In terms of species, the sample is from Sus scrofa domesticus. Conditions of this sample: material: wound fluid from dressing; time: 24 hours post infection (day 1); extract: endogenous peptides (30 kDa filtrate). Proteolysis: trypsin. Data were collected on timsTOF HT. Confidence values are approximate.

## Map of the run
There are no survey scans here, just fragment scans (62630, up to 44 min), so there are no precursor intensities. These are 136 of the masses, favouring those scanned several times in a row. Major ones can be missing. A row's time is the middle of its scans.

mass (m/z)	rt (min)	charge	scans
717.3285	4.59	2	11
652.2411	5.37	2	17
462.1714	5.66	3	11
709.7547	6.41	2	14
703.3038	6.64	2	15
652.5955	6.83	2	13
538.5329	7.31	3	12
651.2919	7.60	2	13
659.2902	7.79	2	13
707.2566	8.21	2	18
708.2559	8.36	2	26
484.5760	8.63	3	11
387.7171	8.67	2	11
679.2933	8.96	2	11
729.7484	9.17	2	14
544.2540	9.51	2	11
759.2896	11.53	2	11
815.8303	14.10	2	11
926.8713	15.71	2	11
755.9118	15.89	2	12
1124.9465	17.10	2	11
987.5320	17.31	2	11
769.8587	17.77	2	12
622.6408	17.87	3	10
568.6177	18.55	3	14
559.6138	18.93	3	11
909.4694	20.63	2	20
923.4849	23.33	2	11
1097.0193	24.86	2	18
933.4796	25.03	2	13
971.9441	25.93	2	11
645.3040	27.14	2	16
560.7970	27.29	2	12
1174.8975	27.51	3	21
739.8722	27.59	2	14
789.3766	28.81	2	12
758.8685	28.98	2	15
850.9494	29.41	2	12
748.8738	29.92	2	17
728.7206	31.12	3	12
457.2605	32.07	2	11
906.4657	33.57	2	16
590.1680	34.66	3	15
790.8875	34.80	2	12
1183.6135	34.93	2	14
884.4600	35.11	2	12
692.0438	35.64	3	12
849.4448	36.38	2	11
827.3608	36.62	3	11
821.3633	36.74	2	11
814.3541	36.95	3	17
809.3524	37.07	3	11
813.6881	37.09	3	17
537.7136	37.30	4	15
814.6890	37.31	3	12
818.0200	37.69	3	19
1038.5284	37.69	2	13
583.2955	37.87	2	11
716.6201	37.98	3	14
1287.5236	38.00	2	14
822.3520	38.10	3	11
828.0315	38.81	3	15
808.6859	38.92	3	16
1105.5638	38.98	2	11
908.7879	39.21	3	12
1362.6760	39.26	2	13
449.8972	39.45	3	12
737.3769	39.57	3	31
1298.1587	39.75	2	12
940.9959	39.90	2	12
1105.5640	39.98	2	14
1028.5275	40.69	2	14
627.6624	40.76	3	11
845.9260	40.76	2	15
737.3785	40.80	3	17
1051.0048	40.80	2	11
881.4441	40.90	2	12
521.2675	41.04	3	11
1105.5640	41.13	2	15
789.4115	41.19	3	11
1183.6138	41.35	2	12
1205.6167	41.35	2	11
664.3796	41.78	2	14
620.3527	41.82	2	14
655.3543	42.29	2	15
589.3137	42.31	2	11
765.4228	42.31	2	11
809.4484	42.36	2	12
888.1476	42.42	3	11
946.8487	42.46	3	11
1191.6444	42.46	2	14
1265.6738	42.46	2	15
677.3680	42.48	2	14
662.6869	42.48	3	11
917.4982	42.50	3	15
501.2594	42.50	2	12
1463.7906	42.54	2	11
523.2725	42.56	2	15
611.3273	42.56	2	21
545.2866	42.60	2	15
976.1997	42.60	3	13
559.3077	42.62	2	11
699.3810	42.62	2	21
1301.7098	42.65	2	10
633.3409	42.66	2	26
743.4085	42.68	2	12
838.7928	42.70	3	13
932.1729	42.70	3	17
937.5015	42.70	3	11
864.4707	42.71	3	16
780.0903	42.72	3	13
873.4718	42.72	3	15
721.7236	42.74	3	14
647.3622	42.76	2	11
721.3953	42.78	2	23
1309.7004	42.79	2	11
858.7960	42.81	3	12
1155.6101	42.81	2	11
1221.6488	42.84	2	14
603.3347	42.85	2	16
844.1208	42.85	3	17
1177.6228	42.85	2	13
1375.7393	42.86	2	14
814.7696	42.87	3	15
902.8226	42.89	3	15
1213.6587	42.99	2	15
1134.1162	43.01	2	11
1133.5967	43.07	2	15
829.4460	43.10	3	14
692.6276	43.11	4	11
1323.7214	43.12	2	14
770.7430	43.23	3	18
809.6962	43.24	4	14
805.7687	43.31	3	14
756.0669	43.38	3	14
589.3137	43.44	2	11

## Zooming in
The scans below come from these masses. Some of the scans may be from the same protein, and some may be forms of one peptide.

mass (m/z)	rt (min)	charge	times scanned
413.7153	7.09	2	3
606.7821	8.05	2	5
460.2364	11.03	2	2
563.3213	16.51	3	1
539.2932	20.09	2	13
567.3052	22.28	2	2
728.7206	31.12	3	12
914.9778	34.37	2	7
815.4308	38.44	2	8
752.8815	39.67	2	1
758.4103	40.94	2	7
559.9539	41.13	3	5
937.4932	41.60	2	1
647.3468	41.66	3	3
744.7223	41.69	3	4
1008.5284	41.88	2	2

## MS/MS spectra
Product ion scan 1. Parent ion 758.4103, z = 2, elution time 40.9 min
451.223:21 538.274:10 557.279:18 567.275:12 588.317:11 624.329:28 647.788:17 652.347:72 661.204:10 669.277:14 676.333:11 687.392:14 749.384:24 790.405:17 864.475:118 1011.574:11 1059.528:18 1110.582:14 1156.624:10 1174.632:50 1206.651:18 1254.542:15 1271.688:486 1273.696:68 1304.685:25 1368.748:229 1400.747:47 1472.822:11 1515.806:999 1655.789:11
Assignments: 864.475 -> y8, 1174.632 -> y11 +PNV, 1271.688 -> y12 +P, 1368.748 -> y13 +P, 652.347 -> b6, 1206.651 -> b11, 1400.747 -> b13 +PP, 1515.806 -> precursor
Possible sequences:
1. FPPPNVPGPRFPPP | near certain

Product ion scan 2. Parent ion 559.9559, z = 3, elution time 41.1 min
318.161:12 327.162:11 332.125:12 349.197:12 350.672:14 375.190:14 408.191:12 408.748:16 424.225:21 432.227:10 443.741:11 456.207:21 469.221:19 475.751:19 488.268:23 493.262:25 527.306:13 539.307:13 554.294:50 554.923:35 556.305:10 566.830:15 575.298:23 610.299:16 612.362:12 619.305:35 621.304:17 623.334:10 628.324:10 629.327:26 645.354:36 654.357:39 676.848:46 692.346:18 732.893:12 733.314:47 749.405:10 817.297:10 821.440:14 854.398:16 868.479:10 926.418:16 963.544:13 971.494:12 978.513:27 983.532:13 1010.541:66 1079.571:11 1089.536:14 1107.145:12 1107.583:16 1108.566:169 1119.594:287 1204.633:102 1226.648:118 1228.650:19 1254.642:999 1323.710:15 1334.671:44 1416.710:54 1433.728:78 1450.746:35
Assignments: -
Possible sequences: no confident match

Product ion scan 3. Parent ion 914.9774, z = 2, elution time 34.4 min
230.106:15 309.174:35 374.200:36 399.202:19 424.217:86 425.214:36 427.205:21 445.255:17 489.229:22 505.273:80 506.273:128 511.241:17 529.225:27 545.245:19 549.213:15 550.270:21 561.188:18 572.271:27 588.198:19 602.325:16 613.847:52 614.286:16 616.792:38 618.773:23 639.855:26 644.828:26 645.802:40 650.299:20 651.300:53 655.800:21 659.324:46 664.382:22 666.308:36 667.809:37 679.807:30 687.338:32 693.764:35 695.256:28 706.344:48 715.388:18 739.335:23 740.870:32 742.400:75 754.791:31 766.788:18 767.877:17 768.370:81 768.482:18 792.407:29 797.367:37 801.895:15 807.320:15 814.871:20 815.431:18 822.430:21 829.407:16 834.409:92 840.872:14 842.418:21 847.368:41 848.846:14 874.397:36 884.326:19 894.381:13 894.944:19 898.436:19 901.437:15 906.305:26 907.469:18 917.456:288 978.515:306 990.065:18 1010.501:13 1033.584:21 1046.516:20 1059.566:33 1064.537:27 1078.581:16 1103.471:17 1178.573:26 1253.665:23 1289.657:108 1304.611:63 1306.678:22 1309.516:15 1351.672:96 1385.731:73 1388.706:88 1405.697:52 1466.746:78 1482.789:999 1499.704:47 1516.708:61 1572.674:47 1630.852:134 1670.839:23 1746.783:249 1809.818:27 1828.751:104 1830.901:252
Assignments: -
Possible sequences: no reliable match

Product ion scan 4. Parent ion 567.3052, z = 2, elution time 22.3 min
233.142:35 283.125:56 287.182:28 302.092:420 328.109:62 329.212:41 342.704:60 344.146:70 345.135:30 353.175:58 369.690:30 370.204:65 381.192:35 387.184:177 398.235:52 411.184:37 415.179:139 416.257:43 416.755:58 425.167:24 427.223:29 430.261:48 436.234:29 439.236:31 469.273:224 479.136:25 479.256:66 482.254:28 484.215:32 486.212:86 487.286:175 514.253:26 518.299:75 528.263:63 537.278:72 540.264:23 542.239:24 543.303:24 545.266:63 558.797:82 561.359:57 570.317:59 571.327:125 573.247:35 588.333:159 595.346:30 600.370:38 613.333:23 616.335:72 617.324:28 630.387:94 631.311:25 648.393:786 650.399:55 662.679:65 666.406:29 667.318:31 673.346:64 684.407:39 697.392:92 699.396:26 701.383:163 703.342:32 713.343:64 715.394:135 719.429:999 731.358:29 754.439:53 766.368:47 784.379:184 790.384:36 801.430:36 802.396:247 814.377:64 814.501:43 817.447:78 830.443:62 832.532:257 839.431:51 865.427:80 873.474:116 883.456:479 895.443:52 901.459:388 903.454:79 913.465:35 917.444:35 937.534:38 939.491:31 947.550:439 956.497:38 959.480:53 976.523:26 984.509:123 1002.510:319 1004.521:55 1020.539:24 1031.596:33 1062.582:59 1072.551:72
Assignments: 561.359 -> y5, 648.393 -> y6 +S, 719.429 -> y7 +A, 416.755 -> y8^2+ +L, 947.550 -> y9 +D, 1062.582 -> y10 +D, 415.179 -> b4, 486.212 -> b5 +A, 573.247 -> b6 +S, 802.396 -> b8 +KT, 901.459 -> b9 +V, 1002.510 -> b10 +T, 630.387 -> y6-H2O, 814.501 -> y8-H2O, 784.379 -> b8-H2O, 883.456 -> b9-H2O, 984.509 -> b10-H2O, 387.184 -> a4, 558.797 -> precursor-NH3^2+, 344.146 -> int(DDL)
Possible sequences:
1. ADDLASKTVTL | near certain

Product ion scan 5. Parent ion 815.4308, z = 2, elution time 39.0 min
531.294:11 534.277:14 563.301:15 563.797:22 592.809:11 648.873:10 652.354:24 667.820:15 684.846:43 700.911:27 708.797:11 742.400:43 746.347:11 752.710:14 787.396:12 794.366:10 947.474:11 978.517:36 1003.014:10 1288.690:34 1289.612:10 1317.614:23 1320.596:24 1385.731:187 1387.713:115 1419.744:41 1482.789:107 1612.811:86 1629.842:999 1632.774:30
Relative to scan 1, this peptide measures about 114.04 Da heavier. Recurring here: that scan's b6. Moved by the same mass: scan 1's y8 to 978.517 (y9 here), y11 to 1288.690 (y12 here), y12 to 1385.731 (y13 here), y13 to 1482.789 (y14 here).
Assignments: 978.517 -> y9, 1288.690 -> y12 +PNV, 1385.731 -> y13 +P, 1482.789 -> y14 +P, 652.354 -> b6, 684.846 -> y13-NH3^2+
Possible sequences:
1. FPPPNVPGPRFPPPN | likely

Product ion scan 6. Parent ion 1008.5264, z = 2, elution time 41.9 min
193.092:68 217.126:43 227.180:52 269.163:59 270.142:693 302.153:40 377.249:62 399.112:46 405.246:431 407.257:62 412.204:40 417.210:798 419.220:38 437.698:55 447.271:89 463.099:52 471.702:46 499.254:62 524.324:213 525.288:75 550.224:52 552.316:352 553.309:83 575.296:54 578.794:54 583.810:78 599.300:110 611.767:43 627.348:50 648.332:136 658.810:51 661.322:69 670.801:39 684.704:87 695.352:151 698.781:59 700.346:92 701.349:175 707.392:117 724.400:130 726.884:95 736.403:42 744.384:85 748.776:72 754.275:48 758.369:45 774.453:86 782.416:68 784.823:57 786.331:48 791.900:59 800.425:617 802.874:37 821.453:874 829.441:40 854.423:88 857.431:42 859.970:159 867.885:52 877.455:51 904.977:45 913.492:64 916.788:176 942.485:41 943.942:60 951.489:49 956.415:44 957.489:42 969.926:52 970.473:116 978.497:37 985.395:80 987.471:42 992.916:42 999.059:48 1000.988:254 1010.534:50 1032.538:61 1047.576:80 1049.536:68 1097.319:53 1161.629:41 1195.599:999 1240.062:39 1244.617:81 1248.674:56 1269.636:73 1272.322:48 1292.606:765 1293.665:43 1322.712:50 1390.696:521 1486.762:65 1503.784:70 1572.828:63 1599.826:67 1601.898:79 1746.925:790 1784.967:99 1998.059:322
Assignments: 270.142 -> y3 +PGP, 417.210 -> y4 +F, 627.348 -> y6 +PI, 724.400 -> y7 +P, 821.453 -> y8 +P, 700.346 -> b6, 854.423 -> b8 +PG, 951.489 -> b9 +P, 1195.599 -> b11 +PF, 1486.762 -> b14 +PPP, 1599.826 -> b15 +I, 1746.925 -> b16 +F, 405.246 -> int(PPPI), 552.316 -> int(PPPIF)
Possible sequences:
1. FPPPNFPGPPFPPPIFPGP | near certain

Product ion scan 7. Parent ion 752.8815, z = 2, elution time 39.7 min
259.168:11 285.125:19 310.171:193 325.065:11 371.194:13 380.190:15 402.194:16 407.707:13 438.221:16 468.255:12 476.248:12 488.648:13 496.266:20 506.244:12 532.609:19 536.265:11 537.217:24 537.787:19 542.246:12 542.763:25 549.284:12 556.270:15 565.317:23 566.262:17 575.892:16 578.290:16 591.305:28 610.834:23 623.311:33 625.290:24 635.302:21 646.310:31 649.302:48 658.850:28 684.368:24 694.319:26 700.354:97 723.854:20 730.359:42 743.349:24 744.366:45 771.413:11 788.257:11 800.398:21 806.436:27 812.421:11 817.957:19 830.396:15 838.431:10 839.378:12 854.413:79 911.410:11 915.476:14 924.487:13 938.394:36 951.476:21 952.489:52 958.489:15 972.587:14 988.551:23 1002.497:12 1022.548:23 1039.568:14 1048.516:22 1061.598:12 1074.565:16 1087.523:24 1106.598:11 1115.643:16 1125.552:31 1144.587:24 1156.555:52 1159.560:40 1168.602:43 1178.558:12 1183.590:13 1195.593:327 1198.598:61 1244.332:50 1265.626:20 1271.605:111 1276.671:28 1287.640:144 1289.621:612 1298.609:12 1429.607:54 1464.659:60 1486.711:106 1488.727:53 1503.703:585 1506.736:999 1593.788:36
Relative to scan 6, this peptide measures about 511.29 Da lighter. Recurring here: scan 6's b6, b8, b9 and b11. Shifted by that mass: that scan's y8 to 310.171 (y3 here).
Assignments: 310.171 -> y3 +PPP, 952.489 -> y9, 700.354 -> b6, 854.413 -> b8 +PG, 951.476 -> b9 +P, 1048.516 -> b10 +P, 1195.593 -> b11 +F, 1178.558 -> b11-NH3, 744.366 -> precursor-NH3^2+
Possible sequences:
1. FPPPNFPGPPFPPP | toss-up

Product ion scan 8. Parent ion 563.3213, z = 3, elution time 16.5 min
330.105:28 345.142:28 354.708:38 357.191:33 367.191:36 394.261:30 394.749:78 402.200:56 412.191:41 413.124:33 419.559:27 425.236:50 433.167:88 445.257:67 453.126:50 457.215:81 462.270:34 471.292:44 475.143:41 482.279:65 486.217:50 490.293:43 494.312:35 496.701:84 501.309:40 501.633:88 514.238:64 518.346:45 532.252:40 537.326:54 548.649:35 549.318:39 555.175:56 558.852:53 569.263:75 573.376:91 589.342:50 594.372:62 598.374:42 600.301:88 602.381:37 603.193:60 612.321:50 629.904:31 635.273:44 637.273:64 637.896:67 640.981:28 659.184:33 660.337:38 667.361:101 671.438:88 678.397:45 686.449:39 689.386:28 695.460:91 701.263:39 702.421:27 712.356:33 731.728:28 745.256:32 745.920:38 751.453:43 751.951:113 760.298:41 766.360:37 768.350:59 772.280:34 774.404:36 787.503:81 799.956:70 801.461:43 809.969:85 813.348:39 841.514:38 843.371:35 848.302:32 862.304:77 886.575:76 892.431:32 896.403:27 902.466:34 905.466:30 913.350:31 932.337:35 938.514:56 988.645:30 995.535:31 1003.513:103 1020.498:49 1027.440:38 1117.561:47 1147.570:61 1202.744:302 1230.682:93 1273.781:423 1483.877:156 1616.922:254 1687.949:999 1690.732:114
Against scan 4, this peptide measures about 554.35 Da heavier. The peaks in common include scan 4's b5. Moved by the same mass: that scan's y6 to 1202.744 (y11 here), y7 to 1273.781 (y12 here), y10 to 1616.922 (y15 here).
Assignments: 573.376 -> y5, 686.449 -> y6 +L, 787.503 -> y7 +T, 394.261 -> y7^2+, 886.575 -> y8 +V, 494.312 -> y9^2+ +T, 1202.744 -> y11 +SK, 1273.781 -> y12 +A, 751.453 -> y14^2+ +DL, 1616.922 -> y15 +D, 486.217 -> b5, 1483.877 -> y14-H2O, 799.956 -> y15-H2O^2+, 1687.949 -> precursor
Possible sequences:
1. ADDLASKTVTLKGQIK | near certain

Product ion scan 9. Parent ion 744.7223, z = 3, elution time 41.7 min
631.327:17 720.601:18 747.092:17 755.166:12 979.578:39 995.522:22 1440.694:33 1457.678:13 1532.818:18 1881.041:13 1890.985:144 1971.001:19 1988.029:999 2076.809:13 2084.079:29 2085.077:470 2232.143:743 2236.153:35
Assignments: -
Possible sequences: no reliable match

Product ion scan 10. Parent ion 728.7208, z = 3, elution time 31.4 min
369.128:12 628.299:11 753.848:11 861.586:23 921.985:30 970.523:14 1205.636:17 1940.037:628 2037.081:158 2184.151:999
Assignments: -
Possible sequences: no reliable match

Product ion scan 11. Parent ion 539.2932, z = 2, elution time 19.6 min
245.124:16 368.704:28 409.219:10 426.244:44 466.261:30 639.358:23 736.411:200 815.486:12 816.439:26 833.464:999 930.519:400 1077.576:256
Relative to scan 1, this peptide measures about 438.23 Da lighter. Moved by the same mass: scan 1's y8 to 426.244 (y4 here), y11 to 736.411 (y7 here), y12 to 833.464 (y8 here), y13 to 930.519 (y9 here).
Assignments: 426.244 -> y4, 639.358 -> y6 +NV, 736.411 -> y7 +P, 368.704 -> y7^2+, 833.464 -> y8 +P, 930.519 -> y9 +P, 245.124 -> b2 +FP, 409.219 -> y4-NH3, 816.439 -> y8-NH3
Possible sequences:
1. FPPPNVPGPR | near certain

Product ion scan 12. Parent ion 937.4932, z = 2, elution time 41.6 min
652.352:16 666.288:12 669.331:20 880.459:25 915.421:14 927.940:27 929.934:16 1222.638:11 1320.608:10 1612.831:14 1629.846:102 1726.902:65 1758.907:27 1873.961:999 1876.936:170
Compared with scan 1, this peptide measures about 358.17 Da heavier. The peaks in common include scan 1's b6. Shifted by that mass: that scan's b13 to 1758.907 (b16 here), y8 to 1222.638 (y11 here), y12 to 1629.846 (y15 here), y13 to 1726.902 (y16 here).
Assignments: 1222.638 -> y11, 1629.846 -> y15, 1726.902 -> y16 +P, 652.352 -> b6, 1758.907 -> b16, 1612.831 -> y15-NH3, 1873.961 -> precursor
Possible sequences:
1. FPPPNVPGPRFPPPNFP | very likely

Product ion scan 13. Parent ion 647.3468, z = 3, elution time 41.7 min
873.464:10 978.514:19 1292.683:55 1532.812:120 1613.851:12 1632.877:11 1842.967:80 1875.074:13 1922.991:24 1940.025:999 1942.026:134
Assignments: 978.514 -> y9, 1532.812 -> y14, 873.464 -> y16^2+ +NV, 1842.967 -> y17 +P, 1940.025 -> precursor
Possible sequences:
1. PPNVPGPRFPPPNFPGPR | toss-up

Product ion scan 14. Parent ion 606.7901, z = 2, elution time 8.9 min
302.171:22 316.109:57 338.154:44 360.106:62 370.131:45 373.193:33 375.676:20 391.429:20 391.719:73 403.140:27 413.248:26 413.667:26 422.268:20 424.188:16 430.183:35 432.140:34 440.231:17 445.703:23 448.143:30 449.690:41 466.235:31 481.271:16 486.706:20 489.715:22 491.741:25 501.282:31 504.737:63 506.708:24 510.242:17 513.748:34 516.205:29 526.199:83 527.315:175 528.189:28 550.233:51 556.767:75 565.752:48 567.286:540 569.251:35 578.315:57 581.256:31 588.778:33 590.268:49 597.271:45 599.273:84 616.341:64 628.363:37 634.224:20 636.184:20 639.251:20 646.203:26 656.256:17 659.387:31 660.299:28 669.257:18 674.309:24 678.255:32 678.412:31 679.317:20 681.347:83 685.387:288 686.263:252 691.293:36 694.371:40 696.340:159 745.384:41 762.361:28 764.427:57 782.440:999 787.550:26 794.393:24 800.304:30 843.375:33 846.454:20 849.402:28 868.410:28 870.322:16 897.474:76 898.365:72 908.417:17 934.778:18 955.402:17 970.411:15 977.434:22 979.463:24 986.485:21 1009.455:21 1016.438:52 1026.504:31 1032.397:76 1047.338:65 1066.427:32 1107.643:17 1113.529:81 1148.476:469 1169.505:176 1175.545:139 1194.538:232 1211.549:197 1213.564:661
Assignments: 302.171 -> y3 +PVS, 527.315 -> y5 +PK, 628.363 -> y6 +T, 685.387 -> y7 +G, 782.440 -> y8 +P, 391.719 -> y8^2+, 897.474 -> y9 +D, 1026.504 -> y10 +E, 316.109 -> b3 +ADE, 528.189 -> b5 +DP, 686.263 -> b7 +GT, 504.737 -> b10^2+ +PKP, 764.427 -> y8-H2O, 440.231 -> y9-H2O^2+
Possible sequences:
1. ADEDPGTPKPVS | near certain

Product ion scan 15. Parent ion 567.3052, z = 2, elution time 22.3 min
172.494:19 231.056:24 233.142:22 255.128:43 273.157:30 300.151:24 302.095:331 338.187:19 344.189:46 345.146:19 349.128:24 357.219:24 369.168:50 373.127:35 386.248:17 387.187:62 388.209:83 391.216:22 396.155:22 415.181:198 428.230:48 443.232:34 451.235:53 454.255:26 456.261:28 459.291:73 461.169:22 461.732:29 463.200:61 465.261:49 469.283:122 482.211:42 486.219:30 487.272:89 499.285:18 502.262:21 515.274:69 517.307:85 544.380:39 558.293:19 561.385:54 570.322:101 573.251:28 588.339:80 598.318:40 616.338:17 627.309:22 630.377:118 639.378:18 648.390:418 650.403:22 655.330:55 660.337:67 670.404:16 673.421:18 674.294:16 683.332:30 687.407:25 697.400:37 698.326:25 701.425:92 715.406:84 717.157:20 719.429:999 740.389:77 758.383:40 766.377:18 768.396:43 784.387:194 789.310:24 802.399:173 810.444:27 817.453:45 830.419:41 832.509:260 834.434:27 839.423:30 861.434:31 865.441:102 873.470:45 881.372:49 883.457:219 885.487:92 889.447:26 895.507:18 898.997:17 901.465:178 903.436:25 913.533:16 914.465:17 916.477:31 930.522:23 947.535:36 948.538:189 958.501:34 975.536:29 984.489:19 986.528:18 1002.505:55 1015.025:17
Same precursor as scan 4 and at about the same time. The peaks in common include scan 4's b5, b6, b8, b9, b10, y6, y7 and y9.
Assignments: 648.390 -> y6, 719.429 -> y7 +A, 832.509 -> y8 +L, 947.535 -> y9 +D, 302.095 -> b3 +ADD, 415.181 -> b4 +L, 486.219 -> b5 +A, 573.251 -> b6 +S, 802.399 -> b8 +KT, 901.465 -> b9 +V, 451.235 -> b9^2+, 1002.505 -> b10 +T, 630.377 -> y6-H2O, 701.425 -> y7-H2O, 930.522 -> y9-NH3, 465.261 -> y9-H2O^2+, 683.332 -> b7-H2O, 784.387 -> b8-H2O, 883.457 -> b9-H2O, 984.489 -> b10-H2O, 387.187 -> a4, 873.470 -> a9, 558.293 -> precursor-H2O^2+
Possible sequences:
1. ADDLASKTVTL | near certain

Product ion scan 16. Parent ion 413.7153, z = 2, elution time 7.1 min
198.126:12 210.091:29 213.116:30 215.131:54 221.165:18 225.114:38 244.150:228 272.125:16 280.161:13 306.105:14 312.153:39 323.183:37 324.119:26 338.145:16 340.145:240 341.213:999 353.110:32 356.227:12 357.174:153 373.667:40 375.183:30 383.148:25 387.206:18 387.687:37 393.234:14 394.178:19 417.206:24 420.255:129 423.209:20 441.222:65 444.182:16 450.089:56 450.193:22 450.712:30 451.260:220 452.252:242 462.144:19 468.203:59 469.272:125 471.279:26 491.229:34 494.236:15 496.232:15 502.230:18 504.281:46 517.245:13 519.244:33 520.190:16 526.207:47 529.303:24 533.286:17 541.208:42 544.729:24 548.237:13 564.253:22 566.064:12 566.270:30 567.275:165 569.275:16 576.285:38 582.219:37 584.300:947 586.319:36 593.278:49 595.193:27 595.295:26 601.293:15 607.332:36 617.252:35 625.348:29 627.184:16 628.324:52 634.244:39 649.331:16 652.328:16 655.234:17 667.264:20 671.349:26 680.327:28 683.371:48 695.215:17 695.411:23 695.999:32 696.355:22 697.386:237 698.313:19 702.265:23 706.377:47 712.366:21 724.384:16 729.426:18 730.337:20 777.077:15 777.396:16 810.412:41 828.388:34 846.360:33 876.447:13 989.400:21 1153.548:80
Assignments: 341.213 -> y3 +PPK, 469.272 -> y4 +Q, 584.300 -> y5 +D, 697.386 -> y6 +L, 680.327 -> b6, 451.260 -> y4-H2O, 452.252 -> y4-NH3, 567.275 -> y5-NH3, 340.145 -> b3-H2O, 468.203 -> b4-H2O, 652.328 -> a6, 357.174 -> int(LDQ)
Possible sequences:
1. ELDQPPK | near certain

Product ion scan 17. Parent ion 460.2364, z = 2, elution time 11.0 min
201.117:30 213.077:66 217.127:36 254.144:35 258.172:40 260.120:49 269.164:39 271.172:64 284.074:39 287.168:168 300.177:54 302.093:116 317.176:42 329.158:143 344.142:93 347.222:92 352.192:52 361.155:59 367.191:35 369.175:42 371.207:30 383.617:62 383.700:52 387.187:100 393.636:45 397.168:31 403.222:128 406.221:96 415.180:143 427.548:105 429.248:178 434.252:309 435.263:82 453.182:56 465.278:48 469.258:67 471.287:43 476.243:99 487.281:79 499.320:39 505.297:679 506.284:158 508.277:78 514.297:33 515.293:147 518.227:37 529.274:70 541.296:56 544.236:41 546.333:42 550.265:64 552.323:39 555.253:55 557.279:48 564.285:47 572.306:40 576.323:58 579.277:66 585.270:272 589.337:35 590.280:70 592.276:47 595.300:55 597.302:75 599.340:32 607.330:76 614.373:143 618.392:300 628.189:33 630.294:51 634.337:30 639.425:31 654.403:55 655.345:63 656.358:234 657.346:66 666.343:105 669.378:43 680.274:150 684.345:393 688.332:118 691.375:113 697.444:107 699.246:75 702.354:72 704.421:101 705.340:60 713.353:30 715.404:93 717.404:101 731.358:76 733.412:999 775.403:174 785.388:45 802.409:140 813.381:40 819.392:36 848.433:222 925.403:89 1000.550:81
Compared with scan 4, this peptide measures about 214.14 Da lighter. Shared peaks include scan 4's b4 and b8. Moved by the same mass: that scan's y5 to 347.222 (y3 here), y7 to 505.297 (y5 here), y9 to 733.412 (y7 here), y10 to 848.433 (y8 here).
Assignments: 347.222 -> y3 +KTV, 505.297 -> y5 +AS, 618.392 -> y6 +L, 733.412 -> y7 +D, 848.433 -> y8 +D, 302.093 -> b3 +ADD, 415.180 -> b4 +L, 802.409 -> b8, 487.281 -> y5-H2O, 715.404 -> y7-H2O, 397.168 -> b4-H2O, 387.187 -> a4, 287.168 -> int(ASK), 344.142 -> int(DDL)
Possible sequences:
1. ADDLASKTV | near certain

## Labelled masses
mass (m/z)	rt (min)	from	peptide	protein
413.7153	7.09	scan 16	ELDQPPK	Prophenin and tritrpticin precursor (P51524) (or a close relative)
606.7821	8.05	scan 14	ADEDPGTPKPVS	Prophenin and tritrpticin precursor (P51524) (or a close relative)
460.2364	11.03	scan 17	ADDLASKTV	Serpin domain-containing protein (A0A286ZYZ5)
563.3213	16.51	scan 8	ADDLASKTVTLKGQIK	Serpin domain-containing protein (A0A286ZYZ5)
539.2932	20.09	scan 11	FPPPNVPGPR	Prophenin and tritrpticin precursor (P51524)
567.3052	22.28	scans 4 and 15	ADDLASKTVTL	Serpin domain-containing protein (A0A286ZYZ5)
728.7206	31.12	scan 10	no label	-
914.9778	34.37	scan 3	no label	-
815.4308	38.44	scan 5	FPPPNVPGPRFPPPN (uncertain)	Prophenin and tritrpticin precursor (P51524), if the peptide is right
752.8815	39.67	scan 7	FPPPNFPGPPFPPP (uncertain)	Prophenin and tritrpticin precursor (P51524), if the peptide is right
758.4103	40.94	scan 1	FPPPNVPGPRFPPP	Prophenin and tritrpticin precursor (P51524)
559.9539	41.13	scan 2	no label	-
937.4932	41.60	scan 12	FPPPNVPGPRFPPPNFP	Prophenin and tritrpticin precursor (P51524)
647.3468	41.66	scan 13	PPNVPGPRFPPPNFPGPR (uncertain)	Prophenin and tritrpticin precursor (P51524), if the peptide is right
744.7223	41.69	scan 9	no label	-
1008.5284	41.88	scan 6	FPPPNFPGPPFPPPIFPGP	Prophenin and tritrpticin precursor (P51524)

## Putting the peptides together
- Scans 1, 6, 11, 12, 14 and 16: 6 peptides of Prophenin and tritrpticin precursor (P51524). These scans cover residues 43-61, 132-148 and 172-190 of its 212 residues. 2 of the peptides could also come from a close relative. Scans 5, 7 and 13 may belong here too.
- Scans 4, 8, 15 and 17: 3 peptides of Serpin domain-containing protein (LOC106504547, A0A286ZYZ5). These scans cover residues 63-78 of its 445 residues.